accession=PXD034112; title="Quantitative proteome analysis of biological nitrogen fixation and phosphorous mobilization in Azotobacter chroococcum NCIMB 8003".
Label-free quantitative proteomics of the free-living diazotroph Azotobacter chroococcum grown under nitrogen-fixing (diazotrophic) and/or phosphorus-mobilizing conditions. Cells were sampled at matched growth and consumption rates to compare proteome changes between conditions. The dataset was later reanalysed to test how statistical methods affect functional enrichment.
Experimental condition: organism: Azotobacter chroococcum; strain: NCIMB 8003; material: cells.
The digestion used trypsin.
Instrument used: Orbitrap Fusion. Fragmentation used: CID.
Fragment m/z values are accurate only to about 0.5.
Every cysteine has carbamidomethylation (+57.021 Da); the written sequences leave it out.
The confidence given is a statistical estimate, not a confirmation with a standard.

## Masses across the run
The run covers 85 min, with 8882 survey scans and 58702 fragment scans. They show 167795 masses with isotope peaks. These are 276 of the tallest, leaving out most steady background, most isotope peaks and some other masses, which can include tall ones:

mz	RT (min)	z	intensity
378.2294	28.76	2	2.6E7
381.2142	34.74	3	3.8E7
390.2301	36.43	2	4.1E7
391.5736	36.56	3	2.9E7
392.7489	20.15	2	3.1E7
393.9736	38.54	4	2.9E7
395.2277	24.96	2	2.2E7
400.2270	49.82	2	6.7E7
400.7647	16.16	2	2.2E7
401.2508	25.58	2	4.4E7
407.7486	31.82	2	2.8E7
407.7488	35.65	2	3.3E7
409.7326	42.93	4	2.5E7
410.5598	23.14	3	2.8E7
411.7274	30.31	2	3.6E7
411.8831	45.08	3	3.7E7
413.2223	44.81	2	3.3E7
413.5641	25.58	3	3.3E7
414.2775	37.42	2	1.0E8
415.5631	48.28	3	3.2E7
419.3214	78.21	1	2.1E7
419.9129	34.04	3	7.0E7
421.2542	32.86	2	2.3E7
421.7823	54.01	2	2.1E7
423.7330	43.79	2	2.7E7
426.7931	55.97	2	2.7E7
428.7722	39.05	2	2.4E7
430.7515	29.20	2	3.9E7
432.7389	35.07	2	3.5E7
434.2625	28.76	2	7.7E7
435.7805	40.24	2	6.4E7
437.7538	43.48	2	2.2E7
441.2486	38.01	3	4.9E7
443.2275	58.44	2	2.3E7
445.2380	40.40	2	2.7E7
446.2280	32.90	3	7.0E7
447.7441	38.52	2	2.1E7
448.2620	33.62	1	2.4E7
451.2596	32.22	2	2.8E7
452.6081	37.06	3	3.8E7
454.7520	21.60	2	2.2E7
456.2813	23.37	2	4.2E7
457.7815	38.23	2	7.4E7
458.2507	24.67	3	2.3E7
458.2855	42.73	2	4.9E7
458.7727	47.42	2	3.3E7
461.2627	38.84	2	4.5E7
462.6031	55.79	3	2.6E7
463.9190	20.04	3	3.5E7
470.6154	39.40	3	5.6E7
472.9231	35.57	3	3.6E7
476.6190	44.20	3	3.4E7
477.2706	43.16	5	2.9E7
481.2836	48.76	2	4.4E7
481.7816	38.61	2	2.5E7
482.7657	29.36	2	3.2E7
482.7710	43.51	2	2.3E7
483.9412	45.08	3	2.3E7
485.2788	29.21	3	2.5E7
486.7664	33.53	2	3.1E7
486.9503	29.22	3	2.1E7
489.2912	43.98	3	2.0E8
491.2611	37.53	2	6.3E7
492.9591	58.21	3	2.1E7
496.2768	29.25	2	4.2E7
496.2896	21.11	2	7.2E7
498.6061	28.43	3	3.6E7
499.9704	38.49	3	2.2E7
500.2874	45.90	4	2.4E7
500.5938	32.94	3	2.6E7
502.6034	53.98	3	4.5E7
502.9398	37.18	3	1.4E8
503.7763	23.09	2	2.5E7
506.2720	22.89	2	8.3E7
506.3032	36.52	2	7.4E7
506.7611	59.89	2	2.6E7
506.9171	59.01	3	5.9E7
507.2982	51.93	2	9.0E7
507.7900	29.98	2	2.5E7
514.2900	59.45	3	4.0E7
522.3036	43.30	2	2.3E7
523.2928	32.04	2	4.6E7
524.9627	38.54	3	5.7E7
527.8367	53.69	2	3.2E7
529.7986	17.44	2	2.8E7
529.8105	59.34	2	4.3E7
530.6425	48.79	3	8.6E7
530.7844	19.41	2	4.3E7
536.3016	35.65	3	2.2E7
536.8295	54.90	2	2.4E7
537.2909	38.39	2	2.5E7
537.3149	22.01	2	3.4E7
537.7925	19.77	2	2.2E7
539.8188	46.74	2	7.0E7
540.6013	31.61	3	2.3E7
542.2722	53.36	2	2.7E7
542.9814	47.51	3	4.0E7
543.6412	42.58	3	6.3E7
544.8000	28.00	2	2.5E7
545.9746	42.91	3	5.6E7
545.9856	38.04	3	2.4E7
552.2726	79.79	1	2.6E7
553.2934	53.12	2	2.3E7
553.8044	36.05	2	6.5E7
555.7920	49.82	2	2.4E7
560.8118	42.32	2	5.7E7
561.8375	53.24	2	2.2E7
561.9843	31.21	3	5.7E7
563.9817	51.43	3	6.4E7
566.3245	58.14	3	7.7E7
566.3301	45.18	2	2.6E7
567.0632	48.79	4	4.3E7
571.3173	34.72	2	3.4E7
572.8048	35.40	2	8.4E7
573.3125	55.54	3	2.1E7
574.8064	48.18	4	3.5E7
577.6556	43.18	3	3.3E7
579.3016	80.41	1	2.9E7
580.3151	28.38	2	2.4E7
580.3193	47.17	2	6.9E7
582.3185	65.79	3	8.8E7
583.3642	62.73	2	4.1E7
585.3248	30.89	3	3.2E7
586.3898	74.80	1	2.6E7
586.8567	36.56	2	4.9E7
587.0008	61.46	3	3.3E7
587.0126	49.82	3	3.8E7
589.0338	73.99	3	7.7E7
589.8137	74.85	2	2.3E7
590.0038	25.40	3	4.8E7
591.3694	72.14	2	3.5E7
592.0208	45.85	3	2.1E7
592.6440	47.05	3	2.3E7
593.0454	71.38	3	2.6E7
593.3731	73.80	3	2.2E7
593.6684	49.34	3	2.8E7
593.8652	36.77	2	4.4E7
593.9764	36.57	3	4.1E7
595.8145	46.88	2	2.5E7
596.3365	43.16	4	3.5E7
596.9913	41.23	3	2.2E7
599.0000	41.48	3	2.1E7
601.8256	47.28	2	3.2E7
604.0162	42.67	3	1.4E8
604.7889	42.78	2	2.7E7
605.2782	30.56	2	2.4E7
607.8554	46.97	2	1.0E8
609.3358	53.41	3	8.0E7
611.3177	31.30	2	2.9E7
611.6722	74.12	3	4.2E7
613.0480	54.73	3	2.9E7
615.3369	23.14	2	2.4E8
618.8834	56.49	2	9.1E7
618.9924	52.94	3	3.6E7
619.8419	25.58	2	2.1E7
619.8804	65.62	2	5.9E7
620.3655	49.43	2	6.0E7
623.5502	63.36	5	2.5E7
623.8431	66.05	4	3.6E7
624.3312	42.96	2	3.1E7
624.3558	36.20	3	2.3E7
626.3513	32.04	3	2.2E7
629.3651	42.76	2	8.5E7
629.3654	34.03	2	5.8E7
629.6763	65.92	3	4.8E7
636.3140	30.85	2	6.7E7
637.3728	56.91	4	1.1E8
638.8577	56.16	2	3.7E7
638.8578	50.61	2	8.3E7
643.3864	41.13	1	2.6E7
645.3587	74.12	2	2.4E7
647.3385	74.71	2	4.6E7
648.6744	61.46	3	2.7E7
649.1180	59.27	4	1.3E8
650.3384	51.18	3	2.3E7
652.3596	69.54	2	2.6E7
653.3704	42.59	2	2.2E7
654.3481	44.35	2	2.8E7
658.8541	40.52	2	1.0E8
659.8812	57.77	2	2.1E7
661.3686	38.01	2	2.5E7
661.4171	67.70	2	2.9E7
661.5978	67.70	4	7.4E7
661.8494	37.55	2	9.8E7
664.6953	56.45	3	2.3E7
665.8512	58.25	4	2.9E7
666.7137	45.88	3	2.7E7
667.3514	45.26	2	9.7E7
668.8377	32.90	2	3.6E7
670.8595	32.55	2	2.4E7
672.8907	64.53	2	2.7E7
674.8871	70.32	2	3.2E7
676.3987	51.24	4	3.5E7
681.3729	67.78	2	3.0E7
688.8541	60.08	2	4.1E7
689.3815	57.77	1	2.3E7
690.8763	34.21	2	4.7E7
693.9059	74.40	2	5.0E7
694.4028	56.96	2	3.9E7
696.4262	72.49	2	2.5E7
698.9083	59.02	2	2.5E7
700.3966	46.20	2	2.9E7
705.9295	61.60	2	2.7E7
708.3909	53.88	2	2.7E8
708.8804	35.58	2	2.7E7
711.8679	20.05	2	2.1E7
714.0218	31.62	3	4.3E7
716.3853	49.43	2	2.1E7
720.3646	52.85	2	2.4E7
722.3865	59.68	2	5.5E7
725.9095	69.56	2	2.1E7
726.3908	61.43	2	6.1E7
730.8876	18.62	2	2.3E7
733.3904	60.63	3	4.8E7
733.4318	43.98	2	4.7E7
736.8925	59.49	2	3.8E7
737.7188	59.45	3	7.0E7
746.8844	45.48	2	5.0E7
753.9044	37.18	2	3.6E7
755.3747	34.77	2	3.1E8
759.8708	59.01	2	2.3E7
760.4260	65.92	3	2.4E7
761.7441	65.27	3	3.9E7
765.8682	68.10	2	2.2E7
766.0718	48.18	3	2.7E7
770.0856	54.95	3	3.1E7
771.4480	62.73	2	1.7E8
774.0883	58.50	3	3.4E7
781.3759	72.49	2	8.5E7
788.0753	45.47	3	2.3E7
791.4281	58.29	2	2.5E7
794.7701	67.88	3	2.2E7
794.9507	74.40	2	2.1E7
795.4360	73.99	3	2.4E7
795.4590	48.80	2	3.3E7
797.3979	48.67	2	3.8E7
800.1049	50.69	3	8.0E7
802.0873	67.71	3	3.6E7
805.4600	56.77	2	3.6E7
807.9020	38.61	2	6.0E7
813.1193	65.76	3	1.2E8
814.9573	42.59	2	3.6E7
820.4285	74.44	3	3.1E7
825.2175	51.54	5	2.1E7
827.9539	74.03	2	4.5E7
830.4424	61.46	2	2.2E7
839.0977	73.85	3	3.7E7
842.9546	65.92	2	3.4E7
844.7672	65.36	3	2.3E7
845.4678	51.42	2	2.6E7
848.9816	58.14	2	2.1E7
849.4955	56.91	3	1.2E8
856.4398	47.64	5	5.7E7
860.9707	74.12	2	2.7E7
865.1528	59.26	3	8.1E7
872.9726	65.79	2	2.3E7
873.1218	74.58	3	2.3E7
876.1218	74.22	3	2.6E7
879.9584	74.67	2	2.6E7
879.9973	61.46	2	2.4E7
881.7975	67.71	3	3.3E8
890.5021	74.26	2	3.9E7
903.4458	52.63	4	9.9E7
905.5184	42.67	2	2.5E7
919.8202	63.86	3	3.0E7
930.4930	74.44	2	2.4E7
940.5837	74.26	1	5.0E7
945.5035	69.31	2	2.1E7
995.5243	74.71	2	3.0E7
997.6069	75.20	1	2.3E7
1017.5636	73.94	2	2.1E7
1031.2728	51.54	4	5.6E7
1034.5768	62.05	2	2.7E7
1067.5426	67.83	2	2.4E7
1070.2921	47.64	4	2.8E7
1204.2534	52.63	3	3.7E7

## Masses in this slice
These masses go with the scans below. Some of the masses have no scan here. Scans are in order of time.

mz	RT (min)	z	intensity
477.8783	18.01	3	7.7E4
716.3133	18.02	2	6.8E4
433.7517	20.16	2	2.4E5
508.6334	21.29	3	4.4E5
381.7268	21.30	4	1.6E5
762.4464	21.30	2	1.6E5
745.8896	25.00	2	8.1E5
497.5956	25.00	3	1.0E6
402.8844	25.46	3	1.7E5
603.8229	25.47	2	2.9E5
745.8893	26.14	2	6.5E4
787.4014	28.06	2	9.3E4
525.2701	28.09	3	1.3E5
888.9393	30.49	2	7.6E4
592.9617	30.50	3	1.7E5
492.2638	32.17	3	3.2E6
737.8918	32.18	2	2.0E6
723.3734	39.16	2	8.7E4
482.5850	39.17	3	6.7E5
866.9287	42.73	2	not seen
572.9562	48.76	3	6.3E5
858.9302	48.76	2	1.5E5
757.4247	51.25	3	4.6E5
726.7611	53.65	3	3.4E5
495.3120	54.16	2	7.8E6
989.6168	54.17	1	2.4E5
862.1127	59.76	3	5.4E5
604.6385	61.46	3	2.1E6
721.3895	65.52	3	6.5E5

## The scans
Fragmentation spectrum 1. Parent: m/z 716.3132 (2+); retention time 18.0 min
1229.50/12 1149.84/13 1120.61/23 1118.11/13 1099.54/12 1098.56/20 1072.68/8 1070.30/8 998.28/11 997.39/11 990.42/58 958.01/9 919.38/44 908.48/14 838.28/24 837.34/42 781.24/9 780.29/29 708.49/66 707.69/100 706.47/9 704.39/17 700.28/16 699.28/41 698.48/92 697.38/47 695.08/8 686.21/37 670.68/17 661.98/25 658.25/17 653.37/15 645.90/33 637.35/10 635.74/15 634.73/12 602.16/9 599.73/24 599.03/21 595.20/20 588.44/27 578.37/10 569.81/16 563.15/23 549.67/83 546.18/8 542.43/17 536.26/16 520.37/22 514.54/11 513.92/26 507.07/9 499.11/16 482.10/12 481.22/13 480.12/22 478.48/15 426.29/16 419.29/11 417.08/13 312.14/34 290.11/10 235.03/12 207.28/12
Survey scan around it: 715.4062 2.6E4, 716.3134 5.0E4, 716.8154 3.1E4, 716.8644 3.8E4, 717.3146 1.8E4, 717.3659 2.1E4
Interpretation: YAVTCGGCHNHR (almost certain)
Identified fragments: {"312.14": "y2", "426.29": "y3", "563.15": "y4", "780.29": "y6", "837.34": "y7", "419.29": "y7++", "997.39": "y8", "549.67": "y9++", "634.73": "y11++", "235.03": "b2", "595.20": "b5", "546.18": "y4-NH3", "1229.50": "a11", "707.69": "p-H2O++", "781.24": "y6 13C", "838.28": "y7 13C"}

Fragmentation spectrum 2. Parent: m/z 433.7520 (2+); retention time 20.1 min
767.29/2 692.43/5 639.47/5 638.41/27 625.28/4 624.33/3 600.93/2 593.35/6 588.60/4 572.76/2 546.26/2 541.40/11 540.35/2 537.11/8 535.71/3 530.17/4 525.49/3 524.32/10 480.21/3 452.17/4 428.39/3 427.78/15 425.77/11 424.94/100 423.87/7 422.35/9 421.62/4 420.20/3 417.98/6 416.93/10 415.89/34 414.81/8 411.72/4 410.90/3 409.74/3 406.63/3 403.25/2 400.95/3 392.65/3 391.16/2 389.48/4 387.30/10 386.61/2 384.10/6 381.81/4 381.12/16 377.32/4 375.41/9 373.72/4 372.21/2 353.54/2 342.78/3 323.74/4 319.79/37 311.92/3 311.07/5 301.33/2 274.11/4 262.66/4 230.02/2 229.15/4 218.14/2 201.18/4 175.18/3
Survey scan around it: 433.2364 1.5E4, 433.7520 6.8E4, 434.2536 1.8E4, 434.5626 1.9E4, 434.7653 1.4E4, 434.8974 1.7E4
Interpretation: VENHLVR (highly likely)
Identified fragments: {"175.18": "y1", "387.30": "y3", "524.32": "y4", "638.41": "y5", "319.79": "y5++", "229.15": "b2", "480.21": "b4", "593.35": "b5", "692.43": "b6", "375.41": "y6-H2O++", "201.18": "a2", "424.94": "p-H2O++", "525.49": "y4 13C", "639.47": "y5 13C"}

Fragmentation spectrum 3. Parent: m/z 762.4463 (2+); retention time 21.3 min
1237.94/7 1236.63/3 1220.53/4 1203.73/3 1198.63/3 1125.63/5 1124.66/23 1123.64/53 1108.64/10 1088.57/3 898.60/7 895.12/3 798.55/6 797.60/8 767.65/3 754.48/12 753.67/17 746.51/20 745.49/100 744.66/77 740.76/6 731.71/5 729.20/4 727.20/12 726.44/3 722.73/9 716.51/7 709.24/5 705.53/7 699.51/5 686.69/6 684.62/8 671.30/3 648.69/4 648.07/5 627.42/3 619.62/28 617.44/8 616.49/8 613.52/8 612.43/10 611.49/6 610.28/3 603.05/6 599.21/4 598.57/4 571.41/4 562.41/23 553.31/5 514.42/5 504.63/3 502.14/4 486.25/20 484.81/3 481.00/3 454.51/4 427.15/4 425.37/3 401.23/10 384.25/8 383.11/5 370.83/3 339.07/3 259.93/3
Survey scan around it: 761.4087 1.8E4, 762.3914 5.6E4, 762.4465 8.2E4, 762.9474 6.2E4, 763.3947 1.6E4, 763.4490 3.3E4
Interpretation: TGKNPQTGQPVKIR (almost certain)
Identified fragments: {"612.43": "y5", "797.60": "y7", "898.60": "y8", "1123.64": "y10", "562.41": "y10++", "619.62": "y11++", "401.23": "b4", "1108.64": "b11", "1236.63": "b12", "384.25": "b4-NH3", "753.67": "p-H2O++", "1124.66": "y10 13C"}

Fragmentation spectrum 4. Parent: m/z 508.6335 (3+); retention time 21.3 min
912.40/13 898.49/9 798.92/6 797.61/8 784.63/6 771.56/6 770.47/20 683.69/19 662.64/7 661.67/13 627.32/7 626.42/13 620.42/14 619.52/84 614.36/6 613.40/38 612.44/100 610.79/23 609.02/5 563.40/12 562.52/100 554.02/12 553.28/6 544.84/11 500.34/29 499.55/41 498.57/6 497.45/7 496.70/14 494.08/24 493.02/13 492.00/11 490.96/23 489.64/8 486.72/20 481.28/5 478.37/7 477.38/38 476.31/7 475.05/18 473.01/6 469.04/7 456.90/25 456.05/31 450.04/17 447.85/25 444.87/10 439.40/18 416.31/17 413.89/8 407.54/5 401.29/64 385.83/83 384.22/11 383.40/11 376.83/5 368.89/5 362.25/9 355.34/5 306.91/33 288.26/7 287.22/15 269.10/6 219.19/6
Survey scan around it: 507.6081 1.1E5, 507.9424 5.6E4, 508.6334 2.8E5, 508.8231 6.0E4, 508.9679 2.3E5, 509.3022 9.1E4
The same neutral mass as scan 3, at another charge and at about the same time. Shared peaks include that scan's b4, y5, y7, y8, y10++ and y11++.
Interpretation: TGKNPQTGQPVKIR (almost certain)
Identified fragments: {"416.31": "y3", "612.44": "y5", "306.91": "y5++", "797.61": "y7", "898.49": "y8", "450.04": "y8++", "562.52": "y10++", "619.52": "y11++", "683.69": "y12++", "456.05": "y12+++", "287.22": "b3", "401.29": "b4", "626.42": "b6", "912.40": "b9", "269.10": "b3-H2O", "481.28": "b5-NH3", "447.85": "b9-H2O++", "613.40": "y5 13C"}

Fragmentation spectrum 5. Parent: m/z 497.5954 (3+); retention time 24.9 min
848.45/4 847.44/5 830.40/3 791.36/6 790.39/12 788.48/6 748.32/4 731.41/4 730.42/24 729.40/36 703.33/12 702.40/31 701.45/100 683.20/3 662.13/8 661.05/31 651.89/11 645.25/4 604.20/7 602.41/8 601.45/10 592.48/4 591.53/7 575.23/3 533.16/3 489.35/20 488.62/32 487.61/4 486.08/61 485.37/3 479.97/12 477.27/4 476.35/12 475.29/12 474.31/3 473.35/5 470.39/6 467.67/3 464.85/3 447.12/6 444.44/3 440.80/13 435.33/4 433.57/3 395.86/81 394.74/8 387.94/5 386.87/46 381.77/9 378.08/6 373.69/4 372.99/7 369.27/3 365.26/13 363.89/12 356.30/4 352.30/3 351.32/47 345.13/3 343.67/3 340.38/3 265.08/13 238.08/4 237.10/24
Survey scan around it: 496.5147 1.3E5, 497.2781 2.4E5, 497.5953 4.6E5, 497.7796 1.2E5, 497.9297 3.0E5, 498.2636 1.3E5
Interpretation: GLKEM[Oxidation]QSPESVAAK (almost certain)
Identified fragments: {"475.29": "y5", "604.20": "y6", "701.45": "y7", "351.32": "y7++", "788.48": "y8", "394.74": "y8++", "661.05": "y12++", "575.23": "b5", "790.39": "b7", "395.86": "b7++", "651.89": "y12-H2O++", "386.87": "b7-H2O++", "702.40": "y7 13C", "791.36": "b7 13C"}

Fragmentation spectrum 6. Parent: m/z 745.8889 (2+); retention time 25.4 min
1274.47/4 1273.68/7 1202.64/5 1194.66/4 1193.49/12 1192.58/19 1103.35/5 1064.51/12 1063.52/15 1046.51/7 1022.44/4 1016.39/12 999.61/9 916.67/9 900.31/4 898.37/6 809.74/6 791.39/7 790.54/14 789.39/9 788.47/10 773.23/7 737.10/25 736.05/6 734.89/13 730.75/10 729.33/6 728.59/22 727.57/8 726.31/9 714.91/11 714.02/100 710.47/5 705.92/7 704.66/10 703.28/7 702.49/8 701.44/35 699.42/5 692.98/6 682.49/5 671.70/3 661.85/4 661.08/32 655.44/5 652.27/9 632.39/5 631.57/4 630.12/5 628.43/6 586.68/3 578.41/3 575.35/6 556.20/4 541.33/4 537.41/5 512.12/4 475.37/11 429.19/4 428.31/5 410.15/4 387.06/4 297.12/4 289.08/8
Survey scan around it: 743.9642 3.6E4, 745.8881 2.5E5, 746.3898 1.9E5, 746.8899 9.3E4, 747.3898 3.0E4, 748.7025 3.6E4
Same neutral mass as scan 5, at another charge and at about the same time. Recurring here: scan 5's b5, b7, y5, y7, y8 and y12++.
Interpretation: GLKEM[Oxidation]QSPESVAAK (almost certain)
Identified fragments: {"475.37": "y5", "701.44": "y7", "788.47": "y8", "916.67": "y9", "1063.52": "y10", "1192.58": "y11", "661.08": "y12++", "428.31": "b4", "575.35": "b5", "790.54": "b7", "1016.39": "b9", "1202.64": "b11", "1273.68": "b12", "1046.51": "y10-NH3", "737.10": "p-H2O++", "702.49": "y7 13C", "791.39": "b7 13C", "1064.51": "y10 13C", "1193.49": "y11 13C"}

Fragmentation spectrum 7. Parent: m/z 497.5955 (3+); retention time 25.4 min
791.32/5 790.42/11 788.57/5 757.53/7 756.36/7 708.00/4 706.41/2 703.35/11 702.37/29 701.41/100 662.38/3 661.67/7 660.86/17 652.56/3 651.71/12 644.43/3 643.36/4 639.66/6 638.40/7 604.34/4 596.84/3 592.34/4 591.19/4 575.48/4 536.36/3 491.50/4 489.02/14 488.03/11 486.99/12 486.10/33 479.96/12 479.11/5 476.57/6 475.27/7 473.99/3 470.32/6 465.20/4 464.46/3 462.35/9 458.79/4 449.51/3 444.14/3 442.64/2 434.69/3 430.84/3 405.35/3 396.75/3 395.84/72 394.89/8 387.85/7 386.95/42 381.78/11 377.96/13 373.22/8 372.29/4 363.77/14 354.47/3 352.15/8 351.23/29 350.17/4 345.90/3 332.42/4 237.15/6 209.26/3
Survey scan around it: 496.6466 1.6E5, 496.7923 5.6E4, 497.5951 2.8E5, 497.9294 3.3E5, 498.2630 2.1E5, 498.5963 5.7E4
The same precursor as scan 5. Recurring here: scan 5's b7, b7++, y5, y6, y7, y7++, y8++ and y12++.
Interpretation: GLKEM[Oxidation]QSPESVAAK (almost certain)
Identified fragments: {"475.27": "y5", "604.34": "y6", "701.41": "y7", "351.23": "y7++", "394.89": "y8++", "458.79": "y9++", "596.84": "y11++", "660.86": "y12++", "790.42": "b7", "395.84": "b7++", "386.95": "b7-H2O++", "702.37": "y7 13C", "791.32": "b7 13C"}

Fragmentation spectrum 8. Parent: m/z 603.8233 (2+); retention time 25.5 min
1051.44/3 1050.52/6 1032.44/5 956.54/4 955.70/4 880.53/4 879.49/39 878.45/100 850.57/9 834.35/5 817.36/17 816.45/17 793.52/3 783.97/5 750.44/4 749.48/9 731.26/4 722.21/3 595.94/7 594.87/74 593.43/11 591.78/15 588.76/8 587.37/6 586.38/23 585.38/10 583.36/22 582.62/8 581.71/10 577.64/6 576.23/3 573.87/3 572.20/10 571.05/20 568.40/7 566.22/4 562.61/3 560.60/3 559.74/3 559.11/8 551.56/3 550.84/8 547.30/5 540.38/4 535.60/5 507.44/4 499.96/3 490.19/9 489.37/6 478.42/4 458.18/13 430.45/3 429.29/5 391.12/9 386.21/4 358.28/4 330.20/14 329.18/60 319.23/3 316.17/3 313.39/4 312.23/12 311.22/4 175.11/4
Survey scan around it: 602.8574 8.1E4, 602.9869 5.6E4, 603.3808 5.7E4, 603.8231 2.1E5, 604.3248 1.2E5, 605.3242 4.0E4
Interpretation: AYRGSLTEPGR (almost certain)
Identified fragments: {"175.11": "y1", "329.18": "y3", "458.18": "y4", "816.45": "y8", "568.40": "y10++", "391.12": "b3", "749.48": "b7", "878.45": "b8", "1032.44": "b10", "311.22": "y3-H2O", "312.23": "y3-NH3", "594.87": "p-H2O++", "750.44": "b7 13C", "879.49": "b8 13C"}

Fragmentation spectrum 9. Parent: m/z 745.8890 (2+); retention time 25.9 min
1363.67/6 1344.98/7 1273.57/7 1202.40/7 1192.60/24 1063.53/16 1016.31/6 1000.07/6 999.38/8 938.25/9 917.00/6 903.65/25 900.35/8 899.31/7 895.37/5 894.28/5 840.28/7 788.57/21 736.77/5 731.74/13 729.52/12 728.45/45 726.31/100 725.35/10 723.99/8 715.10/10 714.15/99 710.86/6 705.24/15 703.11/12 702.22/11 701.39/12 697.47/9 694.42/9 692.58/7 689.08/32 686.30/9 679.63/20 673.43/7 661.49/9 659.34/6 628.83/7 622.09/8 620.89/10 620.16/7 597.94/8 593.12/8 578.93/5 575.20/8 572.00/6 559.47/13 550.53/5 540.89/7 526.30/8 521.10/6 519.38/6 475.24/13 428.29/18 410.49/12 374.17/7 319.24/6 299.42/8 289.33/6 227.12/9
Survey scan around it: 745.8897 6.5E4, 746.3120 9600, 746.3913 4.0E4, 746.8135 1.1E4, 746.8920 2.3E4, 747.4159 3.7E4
Same precursor as scan 6. The peaks in common include scan 6's b4, b5, b12, y5, y7, y8, y10 and y11.
Interpretation: GLKEM[Oxidation]QSPESVAAK (almost certain)
Identified fragments: {"289.33": "y3", "475.24": "y5", "701.39": "y7", "788.57": "y8", "1063.53": "y10", "1192.60": "y11", "299.42": "b3", "428.29": "b4", "575.20": "b5", "1273.57": "b12", "686.30": "b6-NH3", "999.38": "b9-NH3"}

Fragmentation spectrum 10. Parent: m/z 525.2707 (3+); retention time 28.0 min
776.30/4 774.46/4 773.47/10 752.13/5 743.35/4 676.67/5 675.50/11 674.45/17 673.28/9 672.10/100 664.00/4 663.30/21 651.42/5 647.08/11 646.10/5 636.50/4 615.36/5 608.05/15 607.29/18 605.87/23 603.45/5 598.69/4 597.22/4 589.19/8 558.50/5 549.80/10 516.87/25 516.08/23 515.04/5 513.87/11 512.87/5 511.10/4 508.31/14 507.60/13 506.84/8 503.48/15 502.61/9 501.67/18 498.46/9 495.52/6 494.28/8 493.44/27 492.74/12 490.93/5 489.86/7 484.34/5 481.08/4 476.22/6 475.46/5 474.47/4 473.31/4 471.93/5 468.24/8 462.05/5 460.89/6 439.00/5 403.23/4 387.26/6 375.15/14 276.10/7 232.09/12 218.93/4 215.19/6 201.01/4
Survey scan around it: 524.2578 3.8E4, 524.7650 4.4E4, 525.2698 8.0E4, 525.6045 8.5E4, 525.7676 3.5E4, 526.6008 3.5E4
Interpretation: ACEDIKQNGGNVIR (almost certain)
Identified fragments: {"387.26": "y3", "615.36": "y6", "493.44": "y9++", "549.80": "y10++", "607.29": "y11++", "672.10": "y12++", "232.09": "b2", "476.22": "b4", "589.19": "b5"}

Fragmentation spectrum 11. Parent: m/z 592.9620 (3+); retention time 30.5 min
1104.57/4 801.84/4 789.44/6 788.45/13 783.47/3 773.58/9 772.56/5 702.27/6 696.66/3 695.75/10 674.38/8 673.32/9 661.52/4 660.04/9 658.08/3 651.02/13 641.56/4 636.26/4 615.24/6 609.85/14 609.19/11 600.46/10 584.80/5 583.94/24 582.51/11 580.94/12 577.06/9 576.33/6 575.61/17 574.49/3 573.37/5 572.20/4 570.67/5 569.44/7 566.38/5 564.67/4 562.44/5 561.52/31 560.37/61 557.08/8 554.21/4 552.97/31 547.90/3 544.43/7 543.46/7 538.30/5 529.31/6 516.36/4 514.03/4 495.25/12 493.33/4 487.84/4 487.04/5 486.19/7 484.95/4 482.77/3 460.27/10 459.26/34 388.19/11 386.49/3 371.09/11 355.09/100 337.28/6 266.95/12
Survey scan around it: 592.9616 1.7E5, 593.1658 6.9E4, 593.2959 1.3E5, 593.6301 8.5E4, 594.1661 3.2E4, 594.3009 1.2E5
Interpretation: GATRGDGSTGEDITANVR (almost certain)
Identified fragments: {"388.19": "y3", "459.26": "y4", "560.37": "y5", "673.32": "y6", "337.28": "y6++", "788.45": "y7", "538.30": "y10++", "615.24": "b7", "702.27": "b8", "495.25": "b11++", "1104.57": "b12", "552.97": "b12++", "609.19": "b13++", "660.04": "b14++", "801.84": "b17++", "600.46": "b13-H2O++", "651.02": "b14-H2O++", "460.27": "y4 13C", "789.44": "y7 13C"}

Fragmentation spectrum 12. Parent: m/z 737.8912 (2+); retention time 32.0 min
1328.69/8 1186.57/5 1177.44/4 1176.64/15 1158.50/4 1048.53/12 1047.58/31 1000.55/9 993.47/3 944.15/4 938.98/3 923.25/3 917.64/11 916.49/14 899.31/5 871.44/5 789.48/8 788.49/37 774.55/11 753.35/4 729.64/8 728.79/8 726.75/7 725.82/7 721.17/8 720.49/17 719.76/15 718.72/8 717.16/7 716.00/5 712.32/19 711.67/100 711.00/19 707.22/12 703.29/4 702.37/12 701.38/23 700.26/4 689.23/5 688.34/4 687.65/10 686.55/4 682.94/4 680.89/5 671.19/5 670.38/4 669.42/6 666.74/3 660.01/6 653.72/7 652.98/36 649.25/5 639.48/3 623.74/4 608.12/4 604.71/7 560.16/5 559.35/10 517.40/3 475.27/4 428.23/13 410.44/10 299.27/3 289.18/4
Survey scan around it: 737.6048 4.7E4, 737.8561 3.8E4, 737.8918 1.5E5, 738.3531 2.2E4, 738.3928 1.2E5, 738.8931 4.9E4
Compared with scan 6, the neutral mass is about 16.00 Da lighter. Recurring here: that scan's b4, y5, y7, y8 and y9. Moved by the same mass: scan 6's b5 to 559.35, b7 to 774.55, b9 to 1000.55, b11 to 1186.57, y10 to 1047.58.
Interpretation: GLKEMQSPESVAAK (almost certain)
Identified fragments: {"289.18": "y3", "475.27": "y5", "701.38": "y7", "788.49": "y8", "916.49": "y9", "1047.58": "y10", "1176.64": "y11", "652.98": "y12++", "299.27": "b3", "428.23": "b4", "559.35": "b5", "774.55": "b7", "871.44": "b8", "1000.55": "b9", "1186.57": "b11", "1328.69": "b13", "410.44": "b4-H2O", "669.42": "b6-H2O", "728.79": "p-H2O++", "702.37": "y7 13C", "789.48": "y8 13C", "1048.53": "y10 13C"}

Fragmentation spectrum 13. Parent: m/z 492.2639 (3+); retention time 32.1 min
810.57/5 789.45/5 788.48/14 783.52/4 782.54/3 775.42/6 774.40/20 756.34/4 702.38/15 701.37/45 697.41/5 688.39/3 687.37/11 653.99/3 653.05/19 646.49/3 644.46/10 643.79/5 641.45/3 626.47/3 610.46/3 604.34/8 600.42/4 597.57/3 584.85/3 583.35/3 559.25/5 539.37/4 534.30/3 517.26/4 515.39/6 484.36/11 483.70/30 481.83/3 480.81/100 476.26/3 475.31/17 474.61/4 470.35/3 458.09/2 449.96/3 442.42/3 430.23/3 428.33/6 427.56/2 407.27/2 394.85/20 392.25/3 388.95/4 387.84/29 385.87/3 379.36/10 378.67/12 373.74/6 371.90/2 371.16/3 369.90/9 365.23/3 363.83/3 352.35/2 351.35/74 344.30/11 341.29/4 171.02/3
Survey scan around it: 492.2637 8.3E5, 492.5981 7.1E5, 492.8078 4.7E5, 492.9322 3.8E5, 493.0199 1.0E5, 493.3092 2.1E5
Same neutral mass as scan 12, in a different charge state and at about the same time. Shared peaks include that scan's b4, b5, b7, y5, y7, y8 and y12++.
Interpretation: GLKEMQSPESVAAK (almost certain)
Identified fragments: {"475.31": "y5", "604.34": "y6", "701.37": "y7", "351.35": "y7++", "788.48": "y8", "394.85": "y8++", "653.05": "y12++", "428.33": "b4", "559.25": "b5", "687.37": "b6", "344.30": "b6++", "774.40": "b7", "387.84": "b7++", "756.34": "b7-H2O", "378.67": "b7-H2O++", "476.26": "y5 13C", "688.39": "b6 13C", "702.38": "y7 13C", "775.42": "b7 13C", "789.45": "y8 13C"}

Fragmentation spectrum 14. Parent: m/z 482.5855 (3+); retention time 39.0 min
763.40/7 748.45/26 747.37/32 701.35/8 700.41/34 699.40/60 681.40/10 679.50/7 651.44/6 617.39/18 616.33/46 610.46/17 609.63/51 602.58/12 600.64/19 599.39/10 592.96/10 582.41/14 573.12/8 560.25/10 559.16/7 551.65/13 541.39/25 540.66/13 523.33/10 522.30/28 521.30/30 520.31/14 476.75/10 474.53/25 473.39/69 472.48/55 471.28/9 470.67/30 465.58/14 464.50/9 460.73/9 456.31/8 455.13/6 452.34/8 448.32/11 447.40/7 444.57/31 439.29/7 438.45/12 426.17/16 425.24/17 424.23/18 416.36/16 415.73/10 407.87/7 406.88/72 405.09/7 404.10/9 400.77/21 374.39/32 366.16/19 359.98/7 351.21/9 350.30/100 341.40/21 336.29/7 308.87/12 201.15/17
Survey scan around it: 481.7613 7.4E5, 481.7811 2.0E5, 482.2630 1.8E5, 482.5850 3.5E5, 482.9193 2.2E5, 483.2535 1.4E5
Interpretation: DIHIHMPEGATPK (about even) / DLHIHMPEGATPK (about even)
The I/L forms fit the peaks equally well.
Identified fragments, assuming the first: {"473.39": "y5", "699.40": "y7", "350.30": "y7++", "415.73": "y8++", "609.63": "y11++", "444.57": "y12+++", "366.16": "b3", "616.33": "b5", "308.87": "b5++", "747.37": "b6", "374.39": "b6++", "456.31": "y5-NH3", "592.96": "b11-H2O++", "201.15": "a2", "406.88": "y11+++ or y8-H2O++", "476.75": "p-H2O+++", "474.53": "y5 13C", "617.39": "b5 13C", "700.41": "y7 13C"}

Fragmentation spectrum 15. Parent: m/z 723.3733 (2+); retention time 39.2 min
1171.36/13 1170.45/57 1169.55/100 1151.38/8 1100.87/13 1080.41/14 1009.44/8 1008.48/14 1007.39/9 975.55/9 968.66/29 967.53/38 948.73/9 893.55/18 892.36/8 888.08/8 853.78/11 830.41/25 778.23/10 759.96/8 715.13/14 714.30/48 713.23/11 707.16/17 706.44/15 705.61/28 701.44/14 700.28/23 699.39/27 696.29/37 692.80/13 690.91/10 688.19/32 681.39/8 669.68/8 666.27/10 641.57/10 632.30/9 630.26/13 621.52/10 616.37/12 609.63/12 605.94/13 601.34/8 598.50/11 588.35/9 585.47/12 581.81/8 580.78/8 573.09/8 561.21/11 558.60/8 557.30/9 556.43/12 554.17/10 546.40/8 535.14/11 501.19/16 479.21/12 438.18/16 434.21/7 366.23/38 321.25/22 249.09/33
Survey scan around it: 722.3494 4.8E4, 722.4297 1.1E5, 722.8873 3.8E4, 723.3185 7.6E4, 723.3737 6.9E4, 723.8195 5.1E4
Interpretation: DIHIHMPEGATPK (about even) / DLHIHMPEGATPK (about even)
The I/L forms fit the peaks equally well.
Identified fragments, assuming the first: {"699.39": "y7", "830.41": "y8", "967.53": "y9", "366.23": "b3", "479.21": "b4", "616.37": "b5", "681.39": "y7-H2O", "588.35": "a5", "714.30": "p-H2O++", "968.66": "y9 13C"}

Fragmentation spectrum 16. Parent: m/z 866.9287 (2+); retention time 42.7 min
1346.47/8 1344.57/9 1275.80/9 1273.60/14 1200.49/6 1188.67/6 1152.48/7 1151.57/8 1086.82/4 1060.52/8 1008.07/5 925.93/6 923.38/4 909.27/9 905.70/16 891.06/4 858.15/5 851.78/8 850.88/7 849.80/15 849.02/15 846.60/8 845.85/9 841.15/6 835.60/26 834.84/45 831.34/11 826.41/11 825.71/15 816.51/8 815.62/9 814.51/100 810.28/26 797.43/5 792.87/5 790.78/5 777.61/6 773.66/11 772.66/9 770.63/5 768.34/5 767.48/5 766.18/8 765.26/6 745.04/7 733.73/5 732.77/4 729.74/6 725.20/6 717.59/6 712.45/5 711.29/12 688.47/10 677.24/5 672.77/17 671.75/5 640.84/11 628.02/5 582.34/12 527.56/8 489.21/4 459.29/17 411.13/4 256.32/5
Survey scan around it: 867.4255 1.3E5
Interpretation: FGAIAGCM[Oxidation]VVEGNVHR (almost certain)
Identified fragments: {"411.13": "y3", "582.34": "y5", "711.29": "y6", "810.28": "y7", "909.27": "y8", "1273.60": "y11", "1344.57": "y12", "672.77": "y12++", "677.24": "b7", "923.38": "b9", "1151.57": "b11", "489.21": "a6", "712.45": "y6 13C", "1152.48": "b11 13C"}

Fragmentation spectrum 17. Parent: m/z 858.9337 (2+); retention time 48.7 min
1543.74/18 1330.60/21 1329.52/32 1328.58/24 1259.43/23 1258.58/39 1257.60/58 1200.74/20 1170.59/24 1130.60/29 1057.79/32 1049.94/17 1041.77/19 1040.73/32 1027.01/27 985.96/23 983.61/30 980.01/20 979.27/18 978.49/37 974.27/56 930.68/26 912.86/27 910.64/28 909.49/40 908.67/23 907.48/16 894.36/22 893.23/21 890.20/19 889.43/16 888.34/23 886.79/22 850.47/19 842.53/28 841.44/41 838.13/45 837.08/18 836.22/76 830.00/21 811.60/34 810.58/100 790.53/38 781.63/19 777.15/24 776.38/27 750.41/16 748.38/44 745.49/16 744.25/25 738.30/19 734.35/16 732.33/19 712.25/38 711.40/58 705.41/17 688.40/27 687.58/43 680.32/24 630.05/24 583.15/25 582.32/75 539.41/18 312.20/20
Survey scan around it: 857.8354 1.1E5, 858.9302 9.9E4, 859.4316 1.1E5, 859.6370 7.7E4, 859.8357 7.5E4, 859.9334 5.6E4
Relative to scan 16, this peptide measures about 15.99 Da lighter. Shared peaks include scan 16's y5, y6, y7 and y8. Shifted by that mass: that scan's b9 to 907.48, y11 to 1257.60, y12 to 1328.58.
Interpretation: FGAIAGCMVVEGNVHR (almost certain)
Identified fragments: {"312.20": "y2", "582.32": "y5", "711.40": "y6", "810.58": "y7", "909.49": "y8", "1040.73": "y9", "1257.60": "y11", "1328.58": "y12", "907.48": "b9", "583.15": "y5 13C", "811.60": "y7 13C", "910.64": "y8 13C", "1041.77": "y9 13C", "1258.58": "y11 13C"}

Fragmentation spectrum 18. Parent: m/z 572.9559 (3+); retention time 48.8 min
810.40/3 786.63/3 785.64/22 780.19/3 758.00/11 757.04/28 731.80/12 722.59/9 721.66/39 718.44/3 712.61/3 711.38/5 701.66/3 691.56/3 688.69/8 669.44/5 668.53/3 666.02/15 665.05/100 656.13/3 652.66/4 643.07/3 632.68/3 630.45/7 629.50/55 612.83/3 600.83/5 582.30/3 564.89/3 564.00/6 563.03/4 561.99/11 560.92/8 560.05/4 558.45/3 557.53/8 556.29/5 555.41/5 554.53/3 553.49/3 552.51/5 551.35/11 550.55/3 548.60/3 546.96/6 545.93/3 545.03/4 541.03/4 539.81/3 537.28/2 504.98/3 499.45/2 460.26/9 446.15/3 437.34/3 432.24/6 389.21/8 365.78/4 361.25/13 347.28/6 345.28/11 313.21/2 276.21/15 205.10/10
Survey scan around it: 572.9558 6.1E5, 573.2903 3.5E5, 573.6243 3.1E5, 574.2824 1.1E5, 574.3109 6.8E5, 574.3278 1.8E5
Same neutral mass as scan 17, at another charge and at about the same time. The peaks in common include scan 17's y5, y6 and y7.
Interpretation: FGAIAGCMVVEGNVHR (almost certain)
Identified fragments: {"582.30": "y5", "711.38": "y6", "810.40": "y7", "629.50": "y11++", "665.05": "y12++", "721.66": "y13++", "757.04": "y14++", "785.64": "y15++", "205.10": "b2", "276.21": "b3", "389.21": "b4", "460.26": "b5", "361.25": "a4"}

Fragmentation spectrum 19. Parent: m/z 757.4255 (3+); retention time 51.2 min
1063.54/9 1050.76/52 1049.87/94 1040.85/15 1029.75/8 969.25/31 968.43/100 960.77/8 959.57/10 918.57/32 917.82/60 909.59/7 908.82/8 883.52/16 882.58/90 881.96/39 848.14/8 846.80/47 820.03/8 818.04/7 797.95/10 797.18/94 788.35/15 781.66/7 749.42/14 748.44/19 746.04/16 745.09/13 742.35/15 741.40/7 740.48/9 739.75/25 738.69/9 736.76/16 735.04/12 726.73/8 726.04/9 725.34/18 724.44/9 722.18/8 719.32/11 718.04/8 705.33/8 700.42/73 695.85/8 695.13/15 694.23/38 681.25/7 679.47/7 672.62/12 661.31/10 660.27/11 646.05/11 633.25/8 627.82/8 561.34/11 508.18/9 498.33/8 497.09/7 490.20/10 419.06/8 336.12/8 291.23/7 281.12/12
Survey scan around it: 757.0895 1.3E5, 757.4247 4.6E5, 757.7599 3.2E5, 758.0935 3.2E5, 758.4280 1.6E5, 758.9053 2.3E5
Interpretation: TAYTAAVPVIDRMADKGIIHK (highly likely)
Identified fragments: {"748.44": "y13++", "797.18": "y14++", "846.80": "y15++", "881.96": "y16++", "917.82": "y17++", "968.43": "y18++", "646.05": "y18+++", "1049.87": "y19++", "700.42": "y19+++", "336.12": "b3", "508.18": "b5", "419.06": "b4-H2O", "490.20": "b5-H2O", "561.34": "b6-H2O", "660.27": "b7-H2O"}

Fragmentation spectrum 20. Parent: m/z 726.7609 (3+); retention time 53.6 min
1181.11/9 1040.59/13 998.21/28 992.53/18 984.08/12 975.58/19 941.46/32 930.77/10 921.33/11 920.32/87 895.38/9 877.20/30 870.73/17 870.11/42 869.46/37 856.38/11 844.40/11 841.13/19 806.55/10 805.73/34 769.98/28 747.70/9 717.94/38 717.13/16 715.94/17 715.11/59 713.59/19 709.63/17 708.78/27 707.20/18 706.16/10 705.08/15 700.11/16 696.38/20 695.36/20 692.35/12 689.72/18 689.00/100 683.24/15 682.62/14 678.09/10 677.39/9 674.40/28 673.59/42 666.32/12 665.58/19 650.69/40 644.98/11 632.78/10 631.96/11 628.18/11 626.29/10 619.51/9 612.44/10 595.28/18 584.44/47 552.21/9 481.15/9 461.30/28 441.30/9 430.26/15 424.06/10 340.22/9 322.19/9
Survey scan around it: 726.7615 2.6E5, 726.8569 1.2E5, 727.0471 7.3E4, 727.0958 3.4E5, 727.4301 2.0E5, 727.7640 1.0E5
Interpretation: NPQTGAALQIAAAKLPGFKPGK (more likely than not) / NPQTGAAIQIAAAKLPGFKPGK (less likely)
The I/L forms fit the peaks equally well.
Identified fragments, assuming the first: {"713.59": "y14++", "769.98": "y15++", "805.73": "y16++", "841.13": "y17++", "869.46": "y18++", "920.32": "y19++", "984.08": "y20++", "689.00": "y21+++", "340.22": "b3", "441.30": "b4", "322.19": "b3-H2O", "481.15": "b5-NH3", "552.21": "b6-NH3"}

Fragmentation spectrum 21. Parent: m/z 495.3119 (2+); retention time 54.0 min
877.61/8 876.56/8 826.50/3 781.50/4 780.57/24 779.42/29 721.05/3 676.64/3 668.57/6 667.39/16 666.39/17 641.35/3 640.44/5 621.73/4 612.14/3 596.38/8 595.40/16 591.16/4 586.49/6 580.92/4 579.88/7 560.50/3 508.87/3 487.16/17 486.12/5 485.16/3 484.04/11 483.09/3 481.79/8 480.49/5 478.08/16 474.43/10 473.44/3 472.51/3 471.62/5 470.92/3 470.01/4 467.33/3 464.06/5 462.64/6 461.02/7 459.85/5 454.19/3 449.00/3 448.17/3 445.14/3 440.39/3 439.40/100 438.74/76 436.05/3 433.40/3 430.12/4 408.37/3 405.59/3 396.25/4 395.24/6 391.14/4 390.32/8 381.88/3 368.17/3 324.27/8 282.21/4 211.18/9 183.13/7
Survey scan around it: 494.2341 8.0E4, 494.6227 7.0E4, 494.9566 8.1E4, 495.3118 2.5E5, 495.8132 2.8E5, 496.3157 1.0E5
Interpretation: LPLATTFVK (almost certain)
Identified fragments: {"595.40": "y5", "666.39": "y6", "779.42": "y7", "390.32": "y7++", "876.56": "y8", "438.74": "y8++", "211.18": "b2", "324.27": "b3", "395.24": "b4", "183.13": "a2", "487.16": "p-NH3++", "596.38": "y5 13C"}

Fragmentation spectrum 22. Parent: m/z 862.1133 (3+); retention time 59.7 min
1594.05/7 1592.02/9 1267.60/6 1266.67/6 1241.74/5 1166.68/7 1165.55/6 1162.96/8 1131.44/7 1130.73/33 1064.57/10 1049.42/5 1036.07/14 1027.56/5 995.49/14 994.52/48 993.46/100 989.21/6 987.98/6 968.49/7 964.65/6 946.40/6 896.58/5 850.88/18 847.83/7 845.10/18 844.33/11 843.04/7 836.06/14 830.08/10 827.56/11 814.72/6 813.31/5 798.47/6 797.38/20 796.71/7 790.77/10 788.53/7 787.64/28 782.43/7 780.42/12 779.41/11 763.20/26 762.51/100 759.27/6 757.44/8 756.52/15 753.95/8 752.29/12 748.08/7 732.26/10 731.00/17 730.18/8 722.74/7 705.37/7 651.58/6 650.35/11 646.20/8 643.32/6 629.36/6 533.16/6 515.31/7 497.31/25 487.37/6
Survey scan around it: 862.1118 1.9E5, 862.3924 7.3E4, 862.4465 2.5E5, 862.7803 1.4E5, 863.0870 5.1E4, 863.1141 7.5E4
Interpretation: ISNTVLKVGDQYTTAPVFASDDSR (highly likely)
Identified fragments: {"650.35": "y6", "797.38": "y7", "896.58": "y8", "993.46": "y9", "1064.57": "y10", "1165.55": "y11", "1266.67": "y12", "515.31": "b5", "756.52": "b7", "1027.56": "b10", "1592.02": "b15", "796.71": "b15++", "845.10": "b16++", "780.42": "y7-NH3", "787.64": "b15-H2O++", "836.06": "b16-H2O++", "487.37": "a5", "827.56": "a8", "497.31": "b5-H2O or y9++", "779.41": "y14++ or y7-H2O", "757.44": "b7 13C", "798.47": "y7 13C", "994.52": "y9 13C"}

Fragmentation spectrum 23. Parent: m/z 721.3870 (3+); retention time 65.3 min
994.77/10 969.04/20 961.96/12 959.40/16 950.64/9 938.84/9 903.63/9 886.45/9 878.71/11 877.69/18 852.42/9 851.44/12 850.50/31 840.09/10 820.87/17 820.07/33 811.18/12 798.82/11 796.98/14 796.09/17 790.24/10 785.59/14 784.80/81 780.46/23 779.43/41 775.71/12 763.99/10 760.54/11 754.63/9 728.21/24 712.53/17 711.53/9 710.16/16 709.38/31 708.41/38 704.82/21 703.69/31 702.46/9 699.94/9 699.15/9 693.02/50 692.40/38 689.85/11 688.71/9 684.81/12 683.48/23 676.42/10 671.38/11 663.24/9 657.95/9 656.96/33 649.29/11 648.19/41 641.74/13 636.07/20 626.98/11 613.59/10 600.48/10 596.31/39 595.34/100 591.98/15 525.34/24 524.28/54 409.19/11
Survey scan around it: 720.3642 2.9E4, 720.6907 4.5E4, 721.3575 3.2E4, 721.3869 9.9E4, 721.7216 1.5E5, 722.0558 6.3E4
Interpretation: LGALASGRADEASLAALADYAR (almost certain)
Identified fragments: {"409.19": "y3", "524.28": "y4", "595.34": "y5", "708.41": "y6", "779.43": "y7", "850.50": "y8", "600.48": "b13++", "656.96": "b14++", "692.40": "b15++", "728.21": "b16++", "784.80": "b17++", "820.07": "b18++", "877.69": "b19++", "994.77": "b21++", "683.48": "y13++ or b15-H2O++", "525.34": "y4 13C", "596.31": "y5 13C", "851.44": "y8 13C"}

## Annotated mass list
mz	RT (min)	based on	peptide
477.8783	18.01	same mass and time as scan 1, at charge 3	YAVTCGGCHNHR
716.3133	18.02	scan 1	YAVTCGGCHNHR
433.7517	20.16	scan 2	VENHLVR
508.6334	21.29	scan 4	TGKNPQTGQPVKIR
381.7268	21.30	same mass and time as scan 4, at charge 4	TGKNPQTGQPVKIR
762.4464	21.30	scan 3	TGKNPQTGQPVKIR
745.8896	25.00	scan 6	GLKEM[Oxidation]QSPESVAAK
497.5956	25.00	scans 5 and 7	GLKEM[Oxidation]QSPESVAAK
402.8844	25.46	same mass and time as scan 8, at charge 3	AYRGSLTEPGR
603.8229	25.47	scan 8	AYRGSLTEPGR
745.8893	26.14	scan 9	GLKEM[Oxidation]QSPESVAAK
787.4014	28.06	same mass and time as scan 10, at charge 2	ACEDIKQNGGNVIR
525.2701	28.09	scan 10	ACEDIKQNGGNVIR
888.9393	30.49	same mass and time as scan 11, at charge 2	GATRGDGSTGEDITANVR
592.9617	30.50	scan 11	GATRGDGSTGEDITANVR
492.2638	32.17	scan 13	GLKEMQSPESVAAK
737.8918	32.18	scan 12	GLKEMQSPESVAAK
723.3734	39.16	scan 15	DIHIHMPEGATPK (I or L uncertain)
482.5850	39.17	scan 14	DIHIHMPEGATPK (I or L uncertain)
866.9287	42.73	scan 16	FGAIAGCM[Oxidation]VVEGNVHR
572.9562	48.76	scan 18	FGAIAGCMVVEGNVHR
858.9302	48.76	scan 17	FGAIAGCMVVEGNVHR
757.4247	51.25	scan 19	TAYTAAVPVIDRMADKGIIHK
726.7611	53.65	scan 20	NPQTGAALQIAAAKLPGFKPGK (I or L uncertain)
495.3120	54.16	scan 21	LPLATTFVK
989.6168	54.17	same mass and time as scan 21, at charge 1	LPLATTFVK
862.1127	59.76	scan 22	ISNTVLKVGDQYTTAPVFASDDSR
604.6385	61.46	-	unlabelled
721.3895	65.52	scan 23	LGALASGRADEASLAALADYAR